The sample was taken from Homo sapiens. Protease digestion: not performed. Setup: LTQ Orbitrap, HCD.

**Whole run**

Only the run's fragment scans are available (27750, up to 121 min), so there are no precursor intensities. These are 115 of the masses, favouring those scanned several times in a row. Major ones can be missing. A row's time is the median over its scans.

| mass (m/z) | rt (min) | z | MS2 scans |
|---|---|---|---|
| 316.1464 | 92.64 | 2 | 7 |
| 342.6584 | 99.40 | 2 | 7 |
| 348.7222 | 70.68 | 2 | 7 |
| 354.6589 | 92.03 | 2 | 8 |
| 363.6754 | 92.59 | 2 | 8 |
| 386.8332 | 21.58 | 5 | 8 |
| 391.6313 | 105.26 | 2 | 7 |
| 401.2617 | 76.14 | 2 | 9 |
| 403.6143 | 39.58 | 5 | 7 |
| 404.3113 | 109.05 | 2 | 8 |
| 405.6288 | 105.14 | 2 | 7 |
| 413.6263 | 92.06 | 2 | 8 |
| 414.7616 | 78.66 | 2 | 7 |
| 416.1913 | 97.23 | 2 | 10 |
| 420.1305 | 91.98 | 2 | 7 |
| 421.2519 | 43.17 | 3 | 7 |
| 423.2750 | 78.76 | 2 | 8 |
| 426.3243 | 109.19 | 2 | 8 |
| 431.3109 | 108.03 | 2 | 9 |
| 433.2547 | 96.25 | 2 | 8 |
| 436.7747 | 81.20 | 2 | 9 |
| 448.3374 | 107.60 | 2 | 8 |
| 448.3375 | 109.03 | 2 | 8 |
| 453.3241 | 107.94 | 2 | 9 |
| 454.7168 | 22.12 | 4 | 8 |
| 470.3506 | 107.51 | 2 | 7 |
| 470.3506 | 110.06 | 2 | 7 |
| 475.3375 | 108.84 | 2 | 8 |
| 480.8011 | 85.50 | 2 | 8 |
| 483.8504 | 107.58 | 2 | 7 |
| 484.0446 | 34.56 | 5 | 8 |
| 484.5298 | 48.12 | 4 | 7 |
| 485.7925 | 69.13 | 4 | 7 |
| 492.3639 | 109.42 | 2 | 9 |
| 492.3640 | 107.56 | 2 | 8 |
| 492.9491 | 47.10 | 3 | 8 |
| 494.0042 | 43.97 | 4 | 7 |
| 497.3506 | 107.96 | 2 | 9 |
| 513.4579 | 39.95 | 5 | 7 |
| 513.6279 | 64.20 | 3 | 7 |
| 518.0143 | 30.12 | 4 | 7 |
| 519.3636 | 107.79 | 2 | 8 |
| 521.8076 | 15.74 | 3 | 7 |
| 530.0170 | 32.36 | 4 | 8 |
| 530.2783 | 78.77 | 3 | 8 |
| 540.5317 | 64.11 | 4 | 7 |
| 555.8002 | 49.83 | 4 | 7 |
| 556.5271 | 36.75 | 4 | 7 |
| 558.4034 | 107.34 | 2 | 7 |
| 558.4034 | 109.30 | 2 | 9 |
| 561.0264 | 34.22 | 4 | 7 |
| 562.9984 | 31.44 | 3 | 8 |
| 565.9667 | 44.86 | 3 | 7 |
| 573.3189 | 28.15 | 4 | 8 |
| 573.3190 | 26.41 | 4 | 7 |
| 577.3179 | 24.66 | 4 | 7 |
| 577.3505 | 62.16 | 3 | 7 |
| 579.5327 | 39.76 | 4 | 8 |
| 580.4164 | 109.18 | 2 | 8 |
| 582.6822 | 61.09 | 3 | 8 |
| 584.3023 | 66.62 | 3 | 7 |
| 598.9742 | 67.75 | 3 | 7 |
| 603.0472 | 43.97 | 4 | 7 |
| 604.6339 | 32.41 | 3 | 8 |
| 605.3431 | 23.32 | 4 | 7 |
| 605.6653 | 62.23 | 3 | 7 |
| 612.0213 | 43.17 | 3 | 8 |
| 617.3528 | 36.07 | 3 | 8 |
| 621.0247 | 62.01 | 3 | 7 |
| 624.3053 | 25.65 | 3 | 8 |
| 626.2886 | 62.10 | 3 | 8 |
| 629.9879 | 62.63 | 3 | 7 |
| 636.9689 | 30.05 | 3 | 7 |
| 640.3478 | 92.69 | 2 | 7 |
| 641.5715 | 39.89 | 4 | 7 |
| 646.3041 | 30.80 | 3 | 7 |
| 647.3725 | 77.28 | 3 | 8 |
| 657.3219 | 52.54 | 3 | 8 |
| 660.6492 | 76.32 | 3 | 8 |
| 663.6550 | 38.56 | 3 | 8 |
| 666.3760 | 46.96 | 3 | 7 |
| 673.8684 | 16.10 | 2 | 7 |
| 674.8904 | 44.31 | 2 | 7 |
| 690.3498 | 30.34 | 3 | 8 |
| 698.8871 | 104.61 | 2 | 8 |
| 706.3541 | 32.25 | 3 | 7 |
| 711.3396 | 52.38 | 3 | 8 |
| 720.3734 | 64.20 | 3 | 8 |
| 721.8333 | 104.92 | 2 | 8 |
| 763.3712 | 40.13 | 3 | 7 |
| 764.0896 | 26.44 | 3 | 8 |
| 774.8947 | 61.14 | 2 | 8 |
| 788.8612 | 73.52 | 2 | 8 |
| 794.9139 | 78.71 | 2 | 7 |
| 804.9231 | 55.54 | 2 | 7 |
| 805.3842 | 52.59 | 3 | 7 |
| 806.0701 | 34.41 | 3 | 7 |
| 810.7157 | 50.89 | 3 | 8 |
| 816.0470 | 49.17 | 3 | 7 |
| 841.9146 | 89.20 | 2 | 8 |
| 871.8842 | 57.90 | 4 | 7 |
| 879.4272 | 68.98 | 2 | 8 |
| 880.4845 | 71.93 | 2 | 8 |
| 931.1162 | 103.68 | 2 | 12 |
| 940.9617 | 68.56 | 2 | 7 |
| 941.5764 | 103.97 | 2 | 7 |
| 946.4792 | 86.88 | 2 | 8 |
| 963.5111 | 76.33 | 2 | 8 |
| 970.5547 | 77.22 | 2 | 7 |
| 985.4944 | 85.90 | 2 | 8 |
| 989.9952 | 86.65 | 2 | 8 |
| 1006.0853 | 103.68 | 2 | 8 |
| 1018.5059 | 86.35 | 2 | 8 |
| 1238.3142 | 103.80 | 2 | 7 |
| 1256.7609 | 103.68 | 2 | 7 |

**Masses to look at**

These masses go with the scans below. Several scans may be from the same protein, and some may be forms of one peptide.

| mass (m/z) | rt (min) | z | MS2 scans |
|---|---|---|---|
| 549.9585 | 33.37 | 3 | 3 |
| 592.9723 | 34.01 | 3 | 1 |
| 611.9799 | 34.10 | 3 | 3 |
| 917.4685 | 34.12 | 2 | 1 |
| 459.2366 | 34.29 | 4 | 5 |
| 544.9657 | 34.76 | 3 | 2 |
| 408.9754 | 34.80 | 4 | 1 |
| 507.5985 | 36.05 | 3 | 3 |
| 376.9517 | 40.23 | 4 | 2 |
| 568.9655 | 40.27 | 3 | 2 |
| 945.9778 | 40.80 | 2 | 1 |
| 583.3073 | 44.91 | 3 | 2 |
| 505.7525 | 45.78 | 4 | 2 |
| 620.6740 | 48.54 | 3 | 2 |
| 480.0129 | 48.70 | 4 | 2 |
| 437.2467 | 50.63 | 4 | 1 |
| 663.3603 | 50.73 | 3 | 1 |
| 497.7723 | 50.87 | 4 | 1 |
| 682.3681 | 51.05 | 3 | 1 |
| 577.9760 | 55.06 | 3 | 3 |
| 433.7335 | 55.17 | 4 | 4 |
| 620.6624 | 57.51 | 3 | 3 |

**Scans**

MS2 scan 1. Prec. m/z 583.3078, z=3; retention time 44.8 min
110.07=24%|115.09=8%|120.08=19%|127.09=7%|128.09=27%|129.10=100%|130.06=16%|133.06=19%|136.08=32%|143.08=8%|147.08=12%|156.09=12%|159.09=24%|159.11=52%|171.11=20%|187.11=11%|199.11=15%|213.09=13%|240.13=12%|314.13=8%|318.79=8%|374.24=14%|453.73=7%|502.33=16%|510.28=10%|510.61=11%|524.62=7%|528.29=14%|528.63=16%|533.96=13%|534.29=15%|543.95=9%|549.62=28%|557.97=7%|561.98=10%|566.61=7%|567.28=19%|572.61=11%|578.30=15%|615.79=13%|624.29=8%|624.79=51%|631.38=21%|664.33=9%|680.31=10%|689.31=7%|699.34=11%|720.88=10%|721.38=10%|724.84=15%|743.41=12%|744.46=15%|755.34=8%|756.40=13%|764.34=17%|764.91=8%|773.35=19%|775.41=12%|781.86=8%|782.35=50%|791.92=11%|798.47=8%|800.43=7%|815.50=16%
Peak assignments: y15 3+ (549.62) | y5 (631.38) | a2 (171.11) | y1 (133.06) | y4 (502.33) | y7 (815.50) | b2 (199.11) | y6 (744.46) | y3 (374.24) | y14-CH4SO 2+ (743.41) | y14 2+ (775.41) | prec-CH4SO 3+ (561.98) | b3 (314.13) | y7-NH3 (798.47)
Shortlist:
1) TPDAM(+15.99)KAAMALEKKLN	low
2) TPDAMKAAM(+15.99)ALEKKLN	low

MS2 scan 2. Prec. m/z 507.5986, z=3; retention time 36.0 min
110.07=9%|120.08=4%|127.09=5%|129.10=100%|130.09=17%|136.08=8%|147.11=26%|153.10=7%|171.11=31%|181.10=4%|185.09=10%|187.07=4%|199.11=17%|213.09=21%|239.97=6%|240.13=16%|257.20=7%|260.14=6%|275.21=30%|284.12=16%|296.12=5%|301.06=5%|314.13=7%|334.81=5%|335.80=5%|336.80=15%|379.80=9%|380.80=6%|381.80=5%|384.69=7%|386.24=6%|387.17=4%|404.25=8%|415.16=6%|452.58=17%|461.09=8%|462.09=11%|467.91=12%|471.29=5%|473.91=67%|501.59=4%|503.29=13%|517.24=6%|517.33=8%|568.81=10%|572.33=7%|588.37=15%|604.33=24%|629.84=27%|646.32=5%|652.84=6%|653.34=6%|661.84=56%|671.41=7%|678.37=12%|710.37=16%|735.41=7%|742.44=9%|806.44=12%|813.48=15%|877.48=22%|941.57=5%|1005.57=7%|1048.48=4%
Peak assignments: y1-H2O (129.10) | y13 3+ (473.91) | y12 2+ (661.84) | a2 (171.11) | y2 (275.21) | y12-CH4SO 2+ (629.84) | y1 (147.11) | y11 2+ (604.33) | y8 (877.48) | internal-PD (213.09) | y1-NH3 (130.09) | b2 (199.11) | internal-PDA (284.12) | y13 2+ (710.37) | y8-CH4SO (813.48) | y5 (588.37) | y9 2+ (503.29) | y13-CH4SO 2+ (678.37) | y7 (806.44) | y10 2+ (568.81) | internal-PD-CO (185.09) | y7-CH4SO (742.44) | y3 (404.25) | y4 (517.33) | y11-CH4SO 2+ (572.33) | y9 (1005.57) | b8-H2O 2+ (384.69) | y2-H2O (257.20) | b3 (314.13) | y6 (735.41) | y6-CH4SO (671.41) | internal-MK (260.14) | y12-H2O 2+ isotope (653.34) | y3-H2O (386.24) | internal-PDAM (415.16) | y12-H2O 2+ (652.84) | y9-CH4SO (941.57) | b3-H2O (296.12) | y9-CH4SO 2+ (471.29) | b2-H2O (181.10) | prec-H2O 3+ (501.59) | internal-DA (187.07)
Shortlist:
1) TPDAMKAAM(+15.99)ALEKK	high

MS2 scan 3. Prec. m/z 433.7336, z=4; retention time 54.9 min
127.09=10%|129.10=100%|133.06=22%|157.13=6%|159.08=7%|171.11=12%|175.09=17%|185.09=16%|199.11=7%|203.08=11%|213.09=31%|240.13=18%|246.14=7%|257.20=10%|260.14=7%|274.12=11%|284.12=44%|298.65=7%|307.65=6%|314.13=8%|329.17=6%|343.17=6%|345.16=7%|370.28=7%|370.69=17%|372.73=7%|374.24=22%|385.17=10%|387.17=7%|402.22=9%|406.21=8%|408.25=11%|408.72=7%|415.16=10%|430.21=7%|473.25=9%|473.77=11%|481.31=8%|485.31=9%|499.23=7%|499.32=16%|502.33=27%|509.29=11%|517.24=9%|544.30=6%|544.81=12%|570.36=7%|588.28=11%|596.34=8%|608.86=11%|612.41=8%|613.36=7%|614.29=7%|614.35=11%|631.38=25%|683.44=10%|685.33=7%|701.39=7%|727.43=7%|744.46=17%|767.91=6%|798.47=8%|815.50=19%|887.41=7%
Against scan 2, this peptide measures about 211.13 Da heavier. Recurring here: that scan's b2 and b3. Moved by the same mass, divided by the ion's charge: that scan's y9 2+ to 608.86 (y11 2+ here), y13 3+ to 544.30 (y15 3+ here).
Peak assignments: internal-PDA (284.12) | y4 (502.33) | y5 (631.38) | y3 (374.24) | y1 (133.06) | y7 (815.50) | y6 (744.46) | internal-LEKK (499.32) | y10 2+ (544.81) | a2 (171.11) | internal-AAM (274.12) | y11 2+ (608.86) | y9 2+ (509.29) | y7 2+ (408.25) | y8 2+ (473.77) | y5-NH3 (614.35) | b4 (385.17) | internal-PDAM (415.16) | internal-AMKA (402.22) | y4-NH3 (485.31) | y7-NH3 (798.47) | b3 (314.13) | b2 (199.11) | internal-AAMA (345.16) | y6 2+ (372.73) | internal-PDAMKA (614.29) | y6-NH3 (727.43) | internal-KKL (370.28) | y13-NH3 2+ (701.39) | y5-H2O (613.36) | y2 (246.14) | y15 3+ (544.30)
Shortlist:
1) TPDAMKAAMALEKKLN	high

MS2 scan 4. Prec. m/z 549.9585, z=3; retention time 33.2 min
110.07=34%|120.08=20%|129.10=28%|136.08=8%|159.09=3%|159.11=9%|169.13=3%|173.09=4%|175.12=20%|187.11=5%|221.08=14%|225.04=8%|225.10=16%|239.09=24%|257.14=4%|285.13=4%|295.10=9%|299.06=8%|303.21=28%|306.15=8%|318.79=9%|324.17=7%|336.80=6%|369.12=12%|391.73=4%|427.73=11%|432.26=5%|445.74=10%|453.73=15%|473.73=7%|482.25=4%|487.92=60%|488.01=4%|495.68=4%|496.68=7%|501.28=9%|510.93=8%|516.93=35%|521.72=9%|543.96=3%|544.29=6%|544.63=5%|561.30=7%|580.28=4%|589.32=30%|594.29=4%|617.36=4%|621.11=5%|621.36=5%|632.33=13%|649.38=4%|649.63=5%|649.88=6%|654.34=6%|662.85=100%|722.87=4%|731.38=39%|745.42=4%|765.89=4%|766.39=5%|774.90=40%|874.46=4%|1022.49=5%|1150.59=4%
Peak assignments: y10 2+ (662.85) | y11 3+ (487.92) | y12 2+ (774.90) | y11 2+ (731.38) | y12 3+ (516.93) | imm. H (110.07) | y9 2+ (589.32) | y2 (303.21) | y1 (175.12) | imm. F (120.08) | internal-SH (225.10) | y5 (632.33) | a2 (159.11) | b3-H2O (306.15) | y4 (561.30) | b3 (324.17) | b9 2+ (544.29) | y10-NH3 2+ (654.34) | y12-NH3 2+ (766.39) | y3 (432.26) | b2 (187.11) | internal-HF (285.13) | y7 (874.46) | y6 (745.42) | internal-HF-CO (257.14) | y11-NH3 2+ (722.87) | y12-H2O 2+ (765.89) | prec-H2O 3+ (543.96)
Shortlist:
1) VSHFFRELAEEKR	high

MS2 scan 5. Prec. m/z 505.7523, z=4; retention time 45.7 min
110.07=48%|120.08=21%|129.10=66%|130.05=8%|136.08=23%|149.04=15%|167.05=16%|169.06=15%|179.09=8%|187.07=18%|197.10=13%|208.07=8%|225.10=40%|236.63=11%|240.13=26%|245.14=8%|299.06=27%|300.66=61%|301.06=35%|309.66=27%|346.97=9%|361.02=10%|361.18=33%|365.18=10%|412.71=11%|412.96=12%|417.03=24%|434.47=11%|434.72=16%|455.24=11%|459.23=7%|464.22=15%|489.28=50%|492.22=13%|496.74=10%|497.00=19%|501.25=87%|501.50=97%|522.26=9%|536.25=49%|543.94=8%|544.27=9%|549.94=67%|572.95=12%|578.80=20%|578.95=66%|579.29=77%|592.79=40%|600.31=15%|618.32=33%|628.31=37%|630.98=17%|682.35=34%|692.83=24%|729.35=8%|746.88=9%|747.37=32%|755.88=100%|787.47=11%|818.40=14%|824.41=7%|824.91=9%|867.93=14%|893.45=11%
Peak assignments: y12 2+ (755.88) | prec-NH3 4+ (501.50) | prec-H2O 4+ (501.25) | y14 3+ isotope (579.29) | y13 3+ (549.94) | y14 3+ (578.95) | y5-H2O 2+ (300.66) | y4 (489.28) | b9-H2O 2+ (536.25) | imm. H (110.07) | b10-H2O 2+ (592.79) | internal-SH (225.10) | b11-H2O 2+ (628.31) | y11 2+ (682.35) | y3 (361.18) | y5 (618.32) | y6 (747.37) | y5 2+ (309.66) | b12-H2O 2+ (692.83) | imm. F (120.08) | b2 (187.07) | y16 3+ (630.98) | y14 4+ isotope (434.72) | y5-H2O (600.31) | b2-H2O (169.06) | y14 2+ (867.93) | y7 (818.40) | b5-H2O (492.22) | internal-SH-CO (197.10) | y4-NH3 2+ (236.63) | y11 3+ (455.24) | y14 4+ (434.47) | y6-H2O 2+ (365.18) | y9-NH3 2+ (522.26) | y12-H2O 2+ (746.88) | y13 2+ isotope (824.91) | y6-H2O (729.35) | y4 2+ (245.14) | y13 2+ (824.41) | y15 4+ (459.23)
Shortlist:
1) EGVSHFFRELAEEKREG	high

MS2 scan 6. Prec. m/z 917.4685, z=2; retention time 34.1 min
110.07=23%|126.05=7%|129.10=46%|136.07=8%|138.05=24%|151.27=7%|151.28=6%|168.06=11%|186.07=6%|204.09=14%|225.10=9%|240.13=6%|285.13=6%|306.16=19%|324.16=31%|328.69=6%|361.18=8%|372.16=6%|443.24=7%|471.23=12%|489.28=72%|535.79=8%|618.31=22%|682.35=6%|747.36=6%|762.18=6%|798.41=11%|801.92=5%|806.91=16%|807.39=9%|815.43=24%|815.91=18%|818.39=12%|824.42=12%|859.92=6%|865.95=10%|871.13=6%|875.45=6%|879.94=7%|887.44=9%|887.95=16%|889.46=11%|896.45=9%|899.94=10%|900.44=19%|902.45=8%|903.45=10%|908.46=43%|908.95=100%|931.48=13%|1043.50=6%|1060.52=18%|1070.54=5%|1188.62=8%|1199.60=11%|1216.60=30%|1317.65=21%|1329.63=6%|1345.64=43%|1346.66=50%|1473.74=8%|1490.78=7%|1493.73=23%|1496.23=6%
Against scan 5, the neutral mass is about 186.06 Da lighter. Shared peaks include scan 5's y3, y4, y6, y7, y11 2+ and y13 2+.
Peak assignments: prec-NH3 2+ (908.95) | y4 (489.28) | y11-NH3 (1346.66) | b11 (1345.64) | prec-H2O 2+ (908.46) | b3 (324.16) | b10 (1216.60) | b13 2+ (815.43) | imm. H (110.07) | y12-NH3 (1493.73) | a11 (1317.65) | b3-H2O (306.16) | y9 (1060.52) | b13-NH3 2+ (806.91) | y8 (931.48) | y7 (818.39) | y13 2+ (824.42) | b4 (471.23) | b7 (903.45) | internal-SH (225.10) | y3 (361.18) | b12 (1473.74) | a10 (1188.62) | b14 2+ (879.94) | a4 (443.24) | y6 (747.36) | a7 (875.45) | internal-SHF (372.16) | y11 2+ (682.35) | y9-NH3 (1043.50) | internal-HF (285.13) | b9-NH3 (1070.54)
Shortlist:
1) VSHFFRELAEEKREG	high

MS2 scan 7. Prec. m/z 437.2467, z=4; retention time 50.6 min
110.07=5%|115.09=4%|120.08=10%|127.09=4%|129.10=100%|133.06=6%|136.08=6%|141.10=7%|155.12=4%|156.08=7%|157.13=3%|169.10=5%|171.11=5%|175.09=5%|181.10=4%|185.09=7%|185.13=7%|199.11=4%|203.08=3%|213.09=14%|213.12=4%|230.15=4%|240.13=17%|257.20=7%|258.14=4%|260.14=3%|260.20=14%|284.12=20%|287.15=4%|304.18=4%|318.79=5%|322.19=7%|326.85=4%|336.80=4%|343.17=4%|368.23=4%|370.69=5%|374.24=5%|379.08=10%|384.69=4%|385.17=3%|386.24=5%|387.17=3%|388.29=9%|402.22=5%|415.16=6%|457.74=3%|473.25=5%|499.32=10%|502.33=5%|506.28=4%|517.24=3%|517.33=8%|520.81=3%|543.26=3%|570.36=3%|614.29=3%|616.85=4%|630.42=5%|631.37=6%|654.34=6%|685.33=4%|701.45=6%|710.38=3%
Peak assignments: y2 (260.20) | y4-H2O (499.32) | y3 (388.29) | y4 (517.33) | y6 (701.45) | y5 (630.42) | b2-NH3 (213.12) | y14 3+ (506.28) | b2 (230.15) | y10 3+ (368.23) | b9 2+ (457.74) | y13 2+ (710.38)
Shortlist:
1) KTPDAMKAAMALEKKL	high

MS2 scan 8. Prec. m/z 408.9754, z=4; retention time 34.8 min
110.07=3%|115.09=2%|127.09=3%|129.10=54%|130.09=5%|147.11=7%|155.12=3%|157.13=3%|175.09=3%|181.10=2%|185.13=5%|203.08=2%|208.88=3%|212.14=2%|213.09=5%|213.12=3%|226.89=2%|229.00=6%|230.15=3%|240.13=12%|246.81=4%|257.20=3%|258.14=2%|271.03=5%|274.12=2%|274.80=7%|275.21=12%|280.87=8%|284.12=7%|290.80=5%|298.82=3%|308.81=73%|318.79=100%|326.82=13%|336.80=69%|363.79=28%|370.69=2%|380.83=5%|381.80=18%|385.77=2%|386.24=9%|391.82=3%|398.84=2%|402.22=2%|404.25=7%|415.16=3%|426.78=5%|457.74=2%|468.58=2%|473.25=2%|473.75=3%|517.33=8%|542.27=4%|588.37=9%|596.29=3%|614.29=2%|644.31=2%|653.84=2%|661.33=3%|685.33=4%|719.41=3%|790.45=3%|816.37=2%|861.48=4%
Compared with scan 7, this peptide measures about 113.09 Da lighter. The peaks in common include scan 7's b2 and b9 2+. Shifted by that mass: that scan's y2 to 147.11 (y1 here), y3 to 275.21 (y2 here), y4 to 404.25 (y3 here), y5 to 517.33 (y4 here), y6 to 588.37 (y5 here).
Peak assignments: y1-H2O (129.10) | y2 (275.21) | y5 (588.37) | y3-H2O (386.24) | y4 (517.33) | y3 (404.25) | y1 (147.11) | y1-NH3 (130.09) | y8 (861.48) | b2 (230.15) | y6 (719.41) | b2-NH3 (213.12) | y7 (790.45) | y2-H2O (257.20) | b6 (644.31) | b9 2+ (457.74) | y12 2+ (653.84) | b2-H2O (212.14) | y13 3+ (468.58)
Shortlist:
1) KTPDAMKAAMALEKK	fairly high

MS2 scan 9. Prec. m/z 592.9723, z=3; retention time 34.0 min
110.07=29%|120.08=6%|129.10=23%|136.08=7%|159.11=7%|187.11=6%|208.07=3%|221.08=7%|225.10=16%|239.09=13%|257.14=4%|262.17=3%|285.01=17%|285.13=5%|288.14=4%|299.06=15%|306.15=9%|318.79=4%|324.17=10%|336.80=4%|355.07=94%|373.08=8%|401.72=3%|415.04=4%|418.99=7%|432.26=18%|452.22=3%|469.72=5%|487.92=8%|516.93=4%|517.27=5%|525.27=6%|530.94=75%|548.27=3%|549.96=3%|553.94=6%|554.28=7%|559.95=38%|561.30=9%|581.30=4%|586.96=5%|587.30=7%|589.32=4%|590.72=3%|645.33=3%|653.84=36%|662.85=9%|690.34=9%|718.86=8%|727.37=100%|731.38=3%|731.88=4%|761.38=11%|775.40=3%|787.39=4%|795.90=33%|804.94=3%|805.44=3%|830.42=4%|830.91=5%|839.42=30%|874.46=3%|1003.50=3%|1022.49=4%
Relative to scan 6, this peptide measures about 57.03 Da lighter. The peaks in common include scan 6's b3. Moved by the same mass: that scan's y4 to 432.26 (y3 here), y6 to 690.34 (y5 here), y7 to 761.38 (y6 here), y8 to 874.46 (y7 here), y9 to 1003.50 (y8 here).
Peak assignments: y11 2+ (727.37) | y12 3+ (530.94) | y13 3+ (559.95) | y10 2+ (653.84) | y12 2+ (795.90) | y13 2+ (839.42) | imm. H (110.07) | y3 (432.26) | internal-SH (225.10) | y6 (761.38) | b3 (324.17) | y5 (690.34) | y4 (561.30) | b3-H2O (306.15) | y11-NH3 2+ (718.86) | a2 (159.11) | prec-NH3 3+ (587.30) | imm. F (120.08) | b2 (187.11) | internal-HF (285.13) | prec-H2O 3+ (586.96) | y13-NH3 2+ (830.91) | y13-H2O 2+ (830.42) | internal-HF-CO (257.14) | y12-NH3 2+ (787.39) | y10-NH3 2+ (645.33) | y8 (1003.50) | y7 (874.46) | b7 2+ (452.22)
Shortlist:
1) VSHFFRELAEEKRE	high

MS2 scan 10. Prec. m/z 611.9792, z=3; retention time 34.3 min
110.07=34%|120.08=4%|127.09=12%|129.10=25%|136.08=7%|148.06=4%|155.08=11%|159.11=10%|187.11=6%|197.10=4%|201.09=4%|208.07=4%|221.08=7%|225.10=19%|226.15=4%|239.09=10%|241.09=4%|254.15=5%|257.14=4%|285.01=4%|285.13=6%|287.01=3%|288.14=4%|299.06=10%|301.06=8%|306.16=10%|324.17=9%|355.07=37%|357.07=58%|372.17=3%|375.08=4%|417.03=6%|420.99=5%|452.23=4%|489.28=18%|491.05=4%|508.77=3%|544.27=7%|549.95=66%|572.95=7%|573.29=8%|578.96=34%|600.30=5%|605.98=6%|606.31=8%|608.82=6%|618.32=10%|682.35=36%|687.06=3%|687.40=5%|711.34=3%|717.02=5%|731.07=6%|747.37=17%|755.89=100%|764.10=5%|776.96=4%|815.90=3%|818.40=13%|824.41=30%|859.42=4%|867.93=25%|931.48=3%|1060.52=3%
Same neutral mass as scan 6, at another charge and at about the same time. The peaks in common include that scan's b3, y4, y6, y7, y8, y9, y11 2+ and y13 2+.
Peak assignments: y12 2+ (755.89) | y13 3+ (549.95) | y11 2+ (682.35) | y14 3+ (578.96) | imm. H (110.07) | y13 2+ (824.41) | y14 2+ (867.93) | internal-SH (225.10) | y4 (489.28) | y6 (747.37) | y7 (818.40) | b3-H2O (306.16) | y5 (618.32) | a2 (159.11) | b3 (324.17) | prec-NH3 3+ (606.31) | internal-HF (285.13) | b2 (187.11) | prec-H2O 3+ (605.98) | internal-SH-CO (197.10) | y14-NH3 2+ (859.42) | internal-HF-CO (257.14) | imm. F (120.08) | b7 2+ (452.23) | internal-AE (201.09) | y8 (931.48) | internal-SHF (372.17) | y13-NH3 2+ (815.90) | b8 2+ (508.77) | y9 (1060.52)
Shortlist:
1) VSHFFRELAEEKREG	high

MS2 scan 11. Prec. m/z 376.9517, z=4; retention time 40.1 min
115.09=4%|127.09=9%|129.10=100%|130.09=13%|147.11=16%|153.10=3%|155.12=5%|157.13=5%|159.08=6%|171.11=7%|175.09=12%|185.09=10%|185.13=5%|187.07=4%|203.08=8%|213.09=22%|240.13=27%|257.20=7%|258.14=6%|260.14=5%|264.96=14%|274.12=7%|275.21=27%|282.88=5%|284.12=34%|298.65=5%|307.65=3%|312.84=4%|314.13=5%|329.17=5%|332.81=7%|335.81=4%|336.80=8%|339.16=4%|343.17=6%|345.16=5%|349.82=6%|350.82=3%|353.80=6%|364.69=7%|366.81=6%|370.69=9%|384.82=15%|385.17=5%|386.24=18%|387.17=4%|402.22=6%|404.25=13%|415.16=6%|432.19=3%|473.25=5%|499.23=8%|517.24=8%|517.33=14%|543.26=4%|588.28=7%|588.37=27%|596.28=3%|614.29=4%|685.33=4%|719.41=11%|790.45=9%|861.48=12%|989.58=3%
Compared with scan 2, the neutral mass is about 16.00 Da lighter. The peaks in common include scan 2's b3, y1, y2, y3, y4 and y5. Shifted by that mass: that scan's y6 to 719.41, y7 to 790.45, y8 to 861.48, y9 to 989.58.
Peak assignments: y1-H2O (129.10) | internal-PDA (284.12) | y2 (275.21) | y5 (588.37) | y3-H2O (386.24) | y1 (147.11) | y4 (517.33) | y3 (404.25) | y1-NH3 (130.09) | y8 (861.48) | y6 (719.41) | y7 (790.45) | y2-H2O (257.20) | internal-AAM (274.12) | a2 (171.11) | internal-PDAM (415.16) | internal-AMKA (402.22) | b4 (385.17) | internal-AAMA (345.16) | b3 (314.13) | internal-PDAMKA (614.29) | internal-PDAMK (543.26) | y9 (989.58)
Shortlist:
1) TPDAMKAAMALEKK	high

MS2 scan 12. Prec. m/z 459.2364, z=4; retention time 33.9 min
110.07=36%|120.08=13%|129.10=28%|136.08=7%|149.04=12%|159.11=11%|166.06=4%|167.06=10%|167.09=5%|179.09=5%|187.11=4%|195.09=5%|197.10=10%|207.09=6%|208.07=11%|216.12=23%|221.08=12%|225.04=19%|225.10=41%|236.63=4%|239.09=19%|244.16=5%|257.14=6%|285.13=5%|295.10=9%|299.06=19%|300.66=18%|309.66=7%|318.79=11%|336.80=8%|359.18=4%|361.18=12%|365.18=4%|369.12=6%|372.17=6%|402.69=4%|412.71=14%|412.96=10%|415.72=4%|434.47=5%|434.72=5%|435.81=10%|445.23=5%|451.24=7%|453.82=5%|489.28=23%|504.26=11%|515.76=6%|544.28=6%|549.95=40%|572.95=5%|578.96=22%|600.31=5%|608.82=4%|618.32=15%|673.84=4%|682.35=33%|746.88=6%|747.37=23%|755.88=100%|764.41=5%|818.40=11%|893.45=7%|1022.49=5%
The same neutral mass as scan 10, at another charge and at about the same time. The peaks in common include scan 10's y4, y5, y6, y7, y11 2+, y12 2+, y13 3+ and y14 3+.
Peak assignments: y12 2+ (755.88) | internal-SH (225.10) | y13 3+ (549.95) | imm. H (110.07) | y11 2+ (682.35) | y4 (489.28) | y6 (747.37) | y14 3+ (578.96) | y5-H2O 2+ (300.66) | y5 (618.32) | y13 4+ (412.71) | imm. F (120.08) | y3 (361.18) | y7 (818.40) | y12 3+ (504.26) | a2 (159.11) | internal-SH-CO (197.10) | y13 4+ isotope (412.96) | y5 2+ (309.66) | internal-SHF (372.17) | y12-H2O 2+ (746.88) | internal-SH-H2O (207.09) | internal-HF-CO (257.14) | y14 4+ (434.47) | internal-HF (285.13) | y14 4+ isotope (434.72) | y5-H2O (600.31) | b2 (187.11) | y11-NH3 2+ (673.84) | y4-NH3 2+ (236.63) | y6-H2O 2+ (365.18)
Shortlist:
1) VSHFFRELAEEKREG	high

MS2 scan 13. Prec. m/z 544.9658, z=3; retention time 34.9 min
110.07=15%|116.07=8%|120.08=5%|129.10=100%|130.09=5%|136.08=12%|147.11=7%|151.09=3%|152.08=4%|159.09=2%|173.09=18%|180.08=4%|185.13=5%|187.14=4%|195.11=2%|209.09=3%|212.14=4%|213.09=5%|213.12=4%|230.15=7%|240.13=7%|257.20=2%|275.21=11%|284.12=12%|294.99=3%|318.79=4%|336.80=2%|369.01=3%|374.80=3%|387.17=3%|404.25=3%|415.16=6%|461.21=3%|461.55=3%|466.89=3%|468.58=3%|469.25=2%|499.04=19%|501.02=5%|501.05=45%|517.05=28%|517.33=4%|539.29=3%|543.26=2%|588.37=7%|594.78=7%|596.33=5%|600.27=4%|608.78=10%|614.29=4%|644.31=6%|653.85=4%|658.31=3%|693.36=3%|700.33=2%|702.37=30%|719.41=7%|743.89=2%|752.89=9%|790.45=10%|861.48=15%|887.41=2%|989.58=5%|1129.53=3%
The same neutral mass as scan 8, in a different charge state and at about the same time. Recurring here: scan 8's y3, y4, y5, y6, y7, y8, y12 2+ and y13 3+.
Peak assignments: y1-H2O (129.10) | y13 2+ (702.37) | y8 (861.48) | internal-PDA (284.12) | y2 (275.21) | y7 (790.45) | y14 2+ (752.89) | y1 (147.11) | y6 (719.41) | b2 (230.15) | y5 (588.37) | b6 (644.31) | internal-PDAM (415.16) | y9 (989.58) | y1-NH3 (130.09) | y11 2+ (596.33) | b2-H2O (212.14) | b2-NH3 (213.12) | y4 (517.33) | internal-PDAMKA (614.29) | y12 2+ (653.85) | y13 3+ (468.58) | y3 (404.25) | prec-NH3 3+ (539.29) | y13-H2O 2+ (693.36) | b14 2+ (743.89) | y2-H2O (257.20) | internal-PDAMK (543.26)
Shortlist:
1) KTPDAMKAAMALEKK	high

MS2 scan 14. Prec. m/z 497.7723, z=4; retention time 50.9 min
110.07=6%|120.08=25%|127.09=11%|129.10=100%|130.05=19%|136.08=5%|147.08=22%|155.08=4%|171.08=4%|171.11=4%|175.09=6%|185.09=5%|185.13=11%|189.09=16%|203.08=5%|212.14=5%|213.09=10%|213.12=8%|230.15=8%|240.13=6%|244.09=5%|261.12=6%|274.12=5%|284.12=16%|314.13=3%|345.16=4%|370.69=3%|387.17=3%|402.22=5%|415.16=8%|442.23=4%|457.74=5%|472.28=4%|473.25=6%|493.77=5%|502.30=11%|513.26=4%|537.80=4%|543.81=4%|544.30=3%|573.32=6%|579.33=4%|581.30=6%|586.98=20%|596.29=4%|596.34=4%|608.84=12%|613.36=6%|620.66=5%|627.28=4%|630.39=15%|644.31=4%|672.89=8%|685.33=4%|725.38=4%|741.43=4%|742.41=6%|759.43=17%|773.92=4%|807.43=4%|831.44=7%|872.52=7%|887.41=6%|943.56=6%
Compared with scan 7, this peptide measures about 242.10 Da heavier. Shared peaks include that scan's b2 and b9 2+. Moved by the same mass: scan 7's y2 to 502.30 (y4 here), y3 to 630.39 (y5 here), y4 to 759.43 (y6 here), y5 to 872.52 (y7 here), y6 to 943.56 (y8 here).
Peak assignments: y1 (147.08) | y16 3+ (586.98) | y1-NH3 (130.05) | y6 (759.43) | internal-PDA (284.12) | y5 (630.39) | y11 2+ (608.84) | y4 (502.30) | internal-AL (185.13) | internal-PD (213.09) | y12 2+ (672.89) | internal-PDAM (415.16) | b2-NH3 (213.12) | b2 (230.15) | y7 (872.52) | y15 2+ (831.44) | y2 (261.12) | y8 (943.56) | y10 2+ (573.32) | internal-AM-CO (175.09) | y5-NH3 (613.36) | y6-NH3 (742.41) | internal-AMKA (402.22) | internal-AAM (274.12) | y17 3+ (620.66) | internal-PD-CO (185.09) | b2-H2O (212.14) | internal-AM (203.08) | b9 2+ (457.74) | y2-NH3 (244.09) | b6 (644.31) | b4 (442.23) | y14 2+ (773.92) | y9 2+ (537.80) | y8 2+ (472.28) | b6-NH3 (627.28) | internal-AAMA (345.16) | y6-H2O (741.43) | b5 (513.26) | internal-TPD (314.13)
Shortlist:
1) KTPDAMKAAMALEKKLNQ	high

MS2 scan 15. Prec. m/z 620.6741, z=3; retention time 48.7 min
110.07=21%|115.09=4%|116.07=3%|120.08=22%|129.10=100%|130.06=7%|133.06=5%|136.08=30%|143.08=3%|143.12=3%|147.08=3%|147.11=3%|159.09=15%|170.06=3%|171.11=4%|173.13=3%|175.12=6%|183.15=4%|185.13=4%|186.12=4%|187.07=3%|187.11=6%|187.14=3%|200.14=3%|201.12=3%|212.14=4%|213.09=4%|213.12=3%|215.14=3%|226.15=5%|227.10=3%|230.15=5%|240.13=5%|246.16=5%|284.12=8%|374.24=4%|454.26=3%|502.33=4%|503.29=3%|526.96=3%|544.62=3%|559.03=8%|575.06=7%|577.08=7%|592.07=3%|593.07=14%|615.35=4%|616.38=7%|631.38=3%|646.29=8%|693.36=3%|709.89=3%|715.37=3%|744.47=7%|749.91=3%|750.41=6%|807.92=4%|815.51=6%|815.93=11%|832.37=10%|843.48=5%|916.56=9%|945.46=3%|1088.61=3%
Relative to scan 7, this peptide measures about 114.04 Da heavier. The peaks in common include scan 7's b2. Shifted by that mass: scan 7's y2 to 374.24 (y3 here), y3 to 502.33 (y4 here), y4 to 631.38 (y5 here).
Peak assignments: y15 2+ (815.93) | b2 (230.15) | y1 (133.06) | b2-H2O (212.14) | y3 (374.24) | y4 (502.33) | y10 (1088.61) | y13 2+ (709.89) | y5 (631.38) | b2-NH3 (213.12)
Shortlist:
1) KTPDAMKAAMALEKKLN	fairly high

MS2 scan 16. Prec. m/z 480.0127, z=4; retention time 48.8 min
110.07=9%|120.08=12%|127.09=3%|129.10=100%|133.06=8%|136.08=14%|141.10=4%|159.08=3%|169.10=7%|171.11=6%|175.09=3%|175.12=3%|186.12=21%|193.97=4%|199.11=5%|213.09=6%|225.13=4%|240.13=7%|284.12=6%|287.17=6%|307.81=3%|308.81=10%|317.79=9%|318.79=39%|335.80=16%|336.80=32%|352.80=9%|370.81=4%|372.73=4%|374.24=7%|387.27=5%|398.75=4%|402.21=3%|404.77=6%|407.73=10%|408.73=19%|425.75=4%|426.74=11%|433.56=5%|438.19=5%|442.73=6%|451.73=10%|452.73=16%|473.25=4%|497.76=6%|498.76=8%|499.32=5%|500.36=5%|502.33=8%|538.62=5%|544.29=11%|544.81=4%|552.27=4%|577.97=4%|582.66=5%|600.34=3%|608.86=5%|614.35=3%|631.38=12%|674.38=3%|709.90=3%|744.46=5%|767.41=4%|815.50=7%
Compared with scan 15, the neutral mass is about 57.02 Da heavier. Recurring here: that scan's y1, y3, y4, y5 and y13 2+. Shifted by that mass: that scan's b2 to 287.17 (b3 here).
Peak assignments: b2 (186.12) | y5 (631.38) | y15 3+ (544.29) | y4 (502.33) | y1 (133.06) | b2-NH3 (169.10) | y3 (374.24) | y7 (815.50) | internal-PDA (284.12) | b3 (287.17) | y6 (744.46) | y11 2+ (608.86) | internal-LEKK (499.32) | y16 3+ (577.97) | y10 2+ (544.81) | b6-H2O (552.27) | y6 2+ (372.73) | y14 2+ (767.41) | y5-NH3 (614.35) | y11-NH3 2+ (600.34) | internal-AMKA (402.21) | y13 2+ (709.90) | y12 2+ (674.38)
Shortlist:
1) GKTPDAMKAAMALEKKLN	high

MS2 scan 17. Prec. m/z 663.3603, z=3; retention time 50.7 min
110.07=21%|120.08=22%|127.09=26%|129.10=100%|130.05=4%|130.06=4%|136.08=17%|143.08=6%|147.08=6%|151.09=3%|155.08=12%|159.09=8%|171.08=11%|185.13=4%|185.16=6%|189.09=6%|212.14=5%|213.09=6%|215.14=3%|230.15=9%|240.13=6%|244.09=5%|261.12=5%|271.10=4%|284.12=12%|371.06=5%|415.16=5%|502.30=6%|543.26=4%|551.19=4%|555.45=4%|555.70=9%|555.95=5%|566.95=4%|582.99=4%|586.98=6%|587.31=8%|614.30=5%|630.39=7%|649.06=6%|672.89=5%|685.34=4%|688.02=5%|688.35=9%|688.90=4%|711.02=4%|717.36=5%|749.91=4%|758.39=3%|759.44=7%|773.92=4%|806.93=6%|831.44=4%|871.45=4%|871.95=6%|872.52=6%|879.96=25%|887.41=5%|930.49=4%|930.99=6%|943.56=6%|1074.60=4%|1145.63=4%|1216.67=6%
Same neutral mass as scan 14, in a different charge state and at about the same time. Shared peaks include that scan's y5, y6, y7, y8, y12 2+, y14 2+, y15 2+ and y16 3+.
Peak assignments: y16 2+ (879.96) | internal-PDA (284.12) | b2 (230.15) | y16 3+ isotope (587.31) | y5 (630.39) | y6 (759.44) | y16-NH3 2+ isotope (871.95) | y4 (502.30) | y16 3+ (586.98) | y8 (943.56) | y1 (147.08) | y7 (872.52) | y17 2+ isotope (930.99) | y11 (1216.67) | b2-H2O (212.14) | internal-PDAM (415.16) | internal-PDAMKA (614.30) | y12 2+ (672.89) | y2-NH3 (244.09) | y2 (261.12) | y14 2+ (773.92) | y10 (1145.63) | y16-NH3 2+ (871.45) | y17 2+ (930.49) | y1-NH3 (130.05) | internal-PDAMK (543.26) | y15 2+ (831.44) | y9 (1074.60)
Shortlist:
1) KTPDAMKAAMALEKKLNQ	high

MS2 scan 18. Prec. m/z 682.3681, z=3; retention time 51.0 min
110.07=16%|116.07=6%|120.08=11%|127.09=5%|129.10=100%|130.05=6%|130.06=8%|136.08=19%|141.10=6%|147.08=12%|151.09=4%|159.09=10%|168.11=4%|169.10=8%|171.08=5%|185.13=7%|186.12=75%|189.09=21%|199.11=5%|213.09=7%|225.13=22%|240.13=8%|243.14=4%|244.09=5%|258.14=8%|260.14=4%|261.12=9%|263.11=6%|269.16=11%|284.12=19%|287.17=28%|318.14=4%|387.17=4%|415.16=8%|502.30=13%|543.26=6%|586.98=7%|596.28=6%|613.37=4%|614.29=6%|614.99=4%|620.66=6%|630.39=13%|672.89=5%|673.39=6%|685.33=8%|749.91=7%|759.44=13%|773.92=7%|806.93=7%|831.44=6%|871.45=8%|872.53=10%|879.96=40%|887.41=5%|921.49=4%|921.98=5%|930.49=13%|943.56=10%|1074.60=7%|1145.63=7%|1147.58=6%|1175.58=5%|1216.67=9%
Against scan 14, this peptide measures about 57.02 Da heavier. The peaks in common include that scan's y6, y7, y8, y12 2+, y14 2+, y15 2+, y16 3+ and y17 3+. Shifted by that mass: that scan's b2 to 287.17 (b3 here).
Peak assignments: b2 (186.12) | y16 2+ (879.96) | b3 (287.17) | internal-PDA (284.12) | y5 (630.39) | y17 2+ (930.49) | y4 (502.30) | y6 (759.44) | y1 (147.08) | b3-H2O (269.16) | y8 (943.56) | y7 (872.53) | y11 (1216.67) | y2 (261.12) | y16-NH3 2+ (871.45) | b2-NH3 (169.10) | internal-PDAM (415.16) | internal-EK-H2O (240.13) | internal-EK (258.14) | y10 (1145.63) | internal-AL (185.13) | y14 2+ (773.92) | internal-PD (213.09) | y9 (1074.60) | y16 3+ (586.98) | y15 2+ (831.44) | internal-PDAMKA (614.29) | b11-NH3 2+ (543.26) | y17 3+ (620.66) | y1-NH3 (130.05) | y12 2+ isotope (673.39) | y17-NH3 2+ (921.98) | y12 2+ (672.89) | y2-NH3 (244.09) | internal-TP (199.11) | y5-NH3 (613.37) | b2-H2O (168.11) | internal-MK (260.14) | y17-H2O 2+ (921.49)
Shortlist:
1) GKTPDAMKAAMALEKKLNQ	high

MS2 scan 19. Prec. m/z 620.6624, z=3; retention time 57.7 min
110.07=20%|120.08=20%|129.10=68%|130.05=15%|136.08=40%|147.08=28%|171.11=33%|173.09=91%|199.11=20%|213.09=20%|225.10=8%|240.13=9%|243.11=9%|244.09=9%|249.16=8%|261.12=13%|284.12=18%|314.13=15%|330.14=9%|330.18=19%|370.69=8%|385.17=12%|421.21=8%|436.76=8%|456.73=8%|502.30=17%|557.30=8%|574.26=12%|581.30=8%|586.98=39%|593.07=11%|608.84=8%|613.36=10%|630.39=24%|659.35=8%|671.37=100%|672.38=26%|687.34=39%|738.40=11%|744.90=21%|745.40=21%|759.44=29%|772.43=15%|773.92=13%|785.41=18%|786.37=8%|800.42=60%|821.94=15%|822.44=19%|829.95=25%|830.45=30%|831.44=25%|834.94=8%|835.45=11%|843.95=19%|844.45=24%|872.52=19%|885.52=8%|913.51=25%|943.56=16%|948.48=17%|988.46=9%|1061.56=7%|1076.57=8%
Against scan 3, this peptide measures about 128.06 Da heavier. Recurring here: that scan's b2, b3 and b4. Shifted by that mass: that scan's y1 to 261.12 (y2 here), y3 to 502.30 (y4 here), y4 to 630.39 (y5 here), y5 to 759.44 (y6 here), y6 to 872.52 (y7 here).
Peak assignments: b15 2+ (800.42) | y16 3+ (586.98) | a2 (171.11) | y6 (759.44) | y1 (147.08) | y15 2+ (831.44) | y5 (630.39) | b2 (199.11) | y7 (872.52) | internal-PDA (284.12) | y4 (502.30) | y8 (943.56) | y1-NH3 (130.05) | b3 (314.13) | y14 2+ (773.92) | y2 (261.12) | b4 (385.17) | y13 2+ (738.40) | y5-NH3 (613.36) | y2-NH3 (244.09) | b10 (988.46) | y2-H2O (243.11) | y11 2+ (608.84) | y7 2+ (436.76)
Shortlist:
1) TPDAMKAAMALEKKLNQ	high

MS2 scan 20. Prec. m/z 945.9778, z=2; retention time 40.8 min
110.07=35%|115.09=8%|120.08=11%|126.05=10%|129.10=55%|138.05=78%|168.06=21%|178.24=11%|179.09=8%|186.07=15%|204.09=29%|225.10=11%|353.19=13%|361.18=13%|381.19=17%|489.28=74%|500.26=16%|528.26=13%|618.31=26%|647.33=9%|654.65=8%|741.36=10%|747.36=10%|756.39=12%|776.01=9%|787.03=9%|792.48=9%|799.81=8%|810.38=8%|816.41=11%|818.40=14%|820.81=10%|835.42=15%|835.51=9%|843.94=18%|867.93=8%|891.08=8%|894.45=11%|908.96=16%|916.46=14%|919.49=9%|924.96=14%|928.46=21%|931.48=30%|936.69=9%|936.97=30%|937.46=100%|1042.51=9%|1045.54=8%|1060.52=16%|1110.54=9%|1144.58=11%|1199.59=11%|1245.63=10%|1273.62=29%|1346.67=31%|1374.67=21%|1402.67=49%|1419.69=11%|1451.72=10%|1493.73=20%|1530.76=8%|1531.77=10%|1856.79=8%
Against scan 6, the neutral mass is about 57.02 Da heavier. Shared peaks include scan 6's y3, y4, y6, y7, y8 and y9. Shifted by that mass: scan 6's b3 to 381.19 (b4 here), b4 to 528.26 (b5 here), b10 to 1273.62 (b11 here), b11 to 1402.67 (b12 here), b12 to 1530.76 (b13 here).
Peak assignments: prec-NH3 2+ (937.46) | y4 (489.28) | a2 (129.10) | b12 (1402.67) | imm. H (110.07) | y11-NH3 (1346.67) | prec-H2O 2+ (936.97) | y8 (931.48) | b11 (1273.62) | y5 (618.31) | a12 (1374.67) | y12-NH3 (1493.73) | b14 2+ (843.94) | b4 (381.19) | y15-NH3 2+ (908.96) | y9 (1060.52) | a5 (500.26) | b14-NH3 2+ (835.42) | y7 (818.40) | a4 (353.19) | y3 (361.18) | b5 (528.26) | internal-SH (225.10) | b10 (1144.58) | imm. F (120.08) | y10-NH3 (1199.59) | b13 isotope (1531.77) | y6 (747.36) | a11 (1245.63) | y9-H2O (1042.51) | y14 2+ (867.93) | b13 (1530.76)
Shortlist:
1) GVSHFFRELAEEKREG	high

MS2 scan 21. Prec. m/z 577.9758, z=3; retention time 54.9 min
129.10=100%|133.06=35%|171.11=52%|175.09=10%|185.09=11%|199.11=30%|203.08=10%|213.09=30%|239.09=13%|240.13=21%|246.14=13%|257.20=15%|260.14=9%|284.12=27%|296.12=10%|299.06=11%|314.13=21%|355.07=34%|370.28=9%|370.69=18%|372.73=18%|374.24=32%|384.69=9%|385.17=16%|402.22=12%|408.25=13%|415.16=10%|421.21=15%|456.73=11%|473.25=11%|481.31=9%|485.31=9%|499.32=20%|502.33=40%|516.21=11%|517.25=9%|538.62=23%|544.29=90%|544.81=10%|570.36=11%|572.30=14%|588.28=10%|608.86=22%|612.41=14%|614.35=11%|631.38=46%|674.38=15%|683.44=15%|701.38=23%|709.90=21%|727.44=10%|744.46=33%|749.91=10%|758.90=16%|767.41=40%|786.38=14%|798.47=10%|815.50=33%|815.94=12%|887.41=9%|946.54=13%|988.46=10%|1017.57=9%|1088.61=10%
The same neutral mass as scan 3, at another charge and at about the same time. Recurring here: scan 3's y5, y6, y6 2+, y7, y7 2+, y10 2+, y11 2+ and y15 3+.
Peak assignments: y15 3+ (544.29) | a2 (171.11) | y5 (631.38) | y4 (502.33) | y14 2+ (767.41) | y1 (133.06) | y7 (815.50) | y6 (744.46) | y3 (374.24) | internal-PD (213.09) | b2 (199.11) | internal-PDA (284.12) | y13-NH3 2+ (701.38) | y11 2+ (608.86) | y13 2+ (709.90) | b3 (314.13) | internal-LEKK (499.32) | y6 2+ (372.73) | y14-NH3 2+ (758.90) | b4 (385.17) | internal-KK (257.20) | y12 2+ (674.38) | prec-NH3 3+ (572.30) | b8 (786.38) | y7 2+ (408.25) | y2 (246.14) | y8 (946.54) | internal-AMKA (402.22) | y15 2+ (815.94) | internal-PD-CO (185.09) | y5-NH3 (614.35) | b5 (516.21) | internal-AM-CO (175.09) | y10 (1088.61) | b3-H2O (296.12) | b10 (988.46) | internal-PDAM (415.16) | y6-NH3 (727.44) | internal-AM (203.08) | y10 2+ (544.81) | y7-NH3 (798.47) | internal-MK (260.14) | y4-NH3 (485.31) | b8-H2O 2+ (384.69) | internal-KKL (370.28) | y9 (1017.57)
Shortlist:
1) TPDAMKAAMALEKKLN	high

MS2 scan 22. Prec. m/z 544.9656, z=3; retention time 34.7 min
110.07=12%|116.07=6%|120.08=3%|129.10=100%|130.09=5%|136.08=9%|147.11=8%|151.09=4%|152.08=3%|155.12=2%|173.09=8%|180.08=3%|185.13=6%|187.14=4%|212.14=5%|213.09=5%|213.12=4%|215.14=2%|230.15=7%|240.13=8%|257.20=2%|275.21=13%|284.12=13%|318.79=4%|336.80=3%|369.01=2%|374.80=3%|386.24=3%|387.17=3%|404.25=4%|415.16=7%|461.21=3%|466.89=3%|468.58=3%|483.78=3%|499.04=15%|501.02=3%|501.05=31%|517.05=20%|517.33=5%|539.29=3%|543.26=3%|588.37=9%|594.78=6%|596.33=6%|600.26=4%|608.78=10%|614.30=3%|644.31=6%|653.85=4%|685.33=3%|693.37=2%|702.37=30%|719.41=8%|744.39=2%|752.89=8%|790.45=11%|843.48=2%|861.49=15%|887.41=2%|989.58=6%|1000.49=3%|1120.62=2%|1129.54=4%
Same precursor as scan 13 and at about the same time. The peaks in common include that scan's y7, y8, y9, y11 2+, y12 2+, y13 2+, y13 3+ and y14 2+.
Peak assignments: y1-H2O (129.10) | y13 2+ (702.37) | y8 (861.49) | internal-PDA (284.12) | y2 (275.21) | y7 (790.45) | y5 (588.37) | y14 2+ (752.89) | y6 (719.41) | y1 (147.11) | b2 (230.15) | internal-PDAM (415.16) | y9 (989.58) | y11 2+ (596.33) | b6 (644.31) | b2-H2O (212.14) | y1-NH3 (130.09) | y4 (517.33) | y12 2+ (653.85) | b2-NH3 (213.12) | y3 (404.25) | y13 3+ (468.58) | internal-PDAMKA (614.30) | internal-PDAMK (543.26) | y3-H2O (386.24) | prec-NH3 3+ (539.29) | y2-H2O (257.20) | y13-H2O 2+ (693.37) | y10 (1120.62) | y14-NH3 2+ (744.39) | y8-H2O (843.48)
Shortlist:
1) KTPDAMKAAMALEKK	high

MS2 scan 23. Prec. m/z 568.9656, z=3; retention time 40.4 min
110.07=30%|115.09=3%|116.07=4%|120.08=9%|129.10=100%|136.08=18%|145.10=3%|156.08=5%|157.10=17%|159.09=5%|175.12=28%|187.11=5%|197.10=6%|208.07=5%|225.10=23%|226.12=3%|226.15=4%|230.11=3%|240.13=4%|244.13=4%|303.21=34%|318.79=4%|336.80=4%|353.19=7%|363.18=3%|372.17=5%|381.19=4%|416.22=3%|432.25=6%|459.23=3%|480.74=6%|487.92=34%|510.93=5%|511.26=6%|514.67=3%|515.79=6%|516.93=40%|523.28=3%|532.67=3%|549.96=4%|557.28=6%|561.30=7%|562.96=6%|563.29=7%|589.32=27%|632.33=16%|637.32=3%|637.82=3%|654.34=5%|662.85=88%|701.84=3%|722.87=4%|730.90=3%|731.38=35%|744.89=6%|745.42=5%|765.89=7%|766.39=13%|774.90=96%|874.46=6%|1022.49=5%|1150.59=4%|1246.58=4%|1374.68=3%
Against scan 4, the neutral mass is about 57.02 Da heavier. The peaks in common include scan 4's y6, y7, y9 2+, y10 2+, y11 2+, y11 3+, y12 2+ and y12 3+. Shifted by that mass: scan 4's b2 to 244.13 (b3 here), b3 to 381.19 (b4 here).
Peak assignments: a2 (129.10) | y12 2+ (774.90) | y10 2+ (662.85) | y12 3+ (516.93) | y11 2+ (731.38) | y2 (303.21) | y11 3+ (487.92) | imm. H (110.07) | y1 (175.12) | y9 2+ (589.32) | internal-SH (225.10) | b2 (157.10) | y5 (632.33) | y12-NH3 2+ (766.39) | imm. F (120.08) | b13 2+ (765.89) | y4 (561.30) | a4 (353.19) | prec-NH3 3+ (563.29) | internal-SH-CO (197.10) | y3 (432.25) | prec-H2O 3+ (562.96) | b8 2+ (480.74) | y8 2+ (515.79) | y7 (874.46) | y6 (745.42) | y10-NH3 2+ (654.34) | internal-VS (187.11) | internal-SHF (372.17) | b3 (244.13) | b4 (381.19) | y11-NH3 2+ (722.87) | y13 3+ (549.96) | b12 2+ (701.84) | b11 2+ isotope (637.82) | b4-H2O (363.18) | b11 2+ (637.32) | b3-H2O (226.12) | b7 2+ (416.22)
Shortlist:
1) GVSHFFRELAEEKR	high

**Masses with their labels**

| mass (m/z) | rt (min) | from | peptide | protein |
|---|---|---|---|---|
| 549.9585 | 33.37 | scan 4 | VSHFFRELAEEKR | FTL |
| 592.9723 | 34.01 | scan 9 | VSHFFRELAEEKRE | FTL |
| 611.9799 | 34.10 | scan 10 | VSHFFRELAEEKREG | FTL |
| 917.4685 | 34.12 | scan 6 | VSHFFRELAEEKREG | FTL |
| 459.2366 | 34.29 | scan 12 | VSHFFRELAEEKREG | FTL |
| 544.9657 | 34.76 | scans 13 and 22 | KTPDAMKAAMALEKK | FTL |
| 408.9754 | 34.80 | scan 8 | KTPDAMKAAMALEKK | FTL |
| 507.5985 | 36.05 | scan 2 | TPDAMKAAM(+15.99)ALEKK | FTL |
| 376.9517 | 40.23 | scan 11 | TPDAMKAAMALEKK | FTL |
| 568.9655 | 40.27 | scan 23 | GVSHFFRELAEEKR | FTL |
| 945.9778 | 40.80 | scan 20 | GVSHFFRELAEEKREG | FTL |
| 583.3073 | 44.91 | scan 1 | TPDAM(+15.99)KAAMALEKKLN (site uncertain) | FTL |
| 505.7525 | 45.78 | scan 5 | EGVSHFFRELAEEKREG | FTL |
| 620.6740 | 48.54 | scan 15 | KTPDAMKAAMALEKKLN | FTL |
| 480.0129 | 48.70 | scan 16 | GKTPDAMKAAMALEKKLN | FTL |
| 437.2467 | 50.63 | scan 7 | KTPDAMKAAMALEKKL | FTL |
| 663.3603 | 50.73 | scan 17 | KTPDAMKAAMALEKKLNQ | FTL |
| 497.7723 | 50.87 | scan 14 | KTPDAMKAAMALEKKLNQ | FTL |
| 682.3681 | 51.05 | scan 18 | GKTPDAMKAAMALEKKLNQ | FTL |
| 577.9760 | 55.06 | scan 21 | TPDAMKAAMALEKKLN | FTL |
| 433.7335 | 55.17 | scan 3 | TPDAMKAAMALEKKLN | FTL |
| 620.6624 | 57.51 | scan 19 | TPDAMKAAMALEKKLNQ | FTL |

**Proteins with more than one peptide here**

- Scans 1, 2, 3, 4, 5, 6, 7, 8, 9, 10, 11, 12, 13, 14, 15, 16, 17, 18, 19, 20, 21, 22 and 23: 15 peptides of Ferritin light chain (FTL, P02792). These scans cover residues 46-62 and 91-109 of its 175 residues.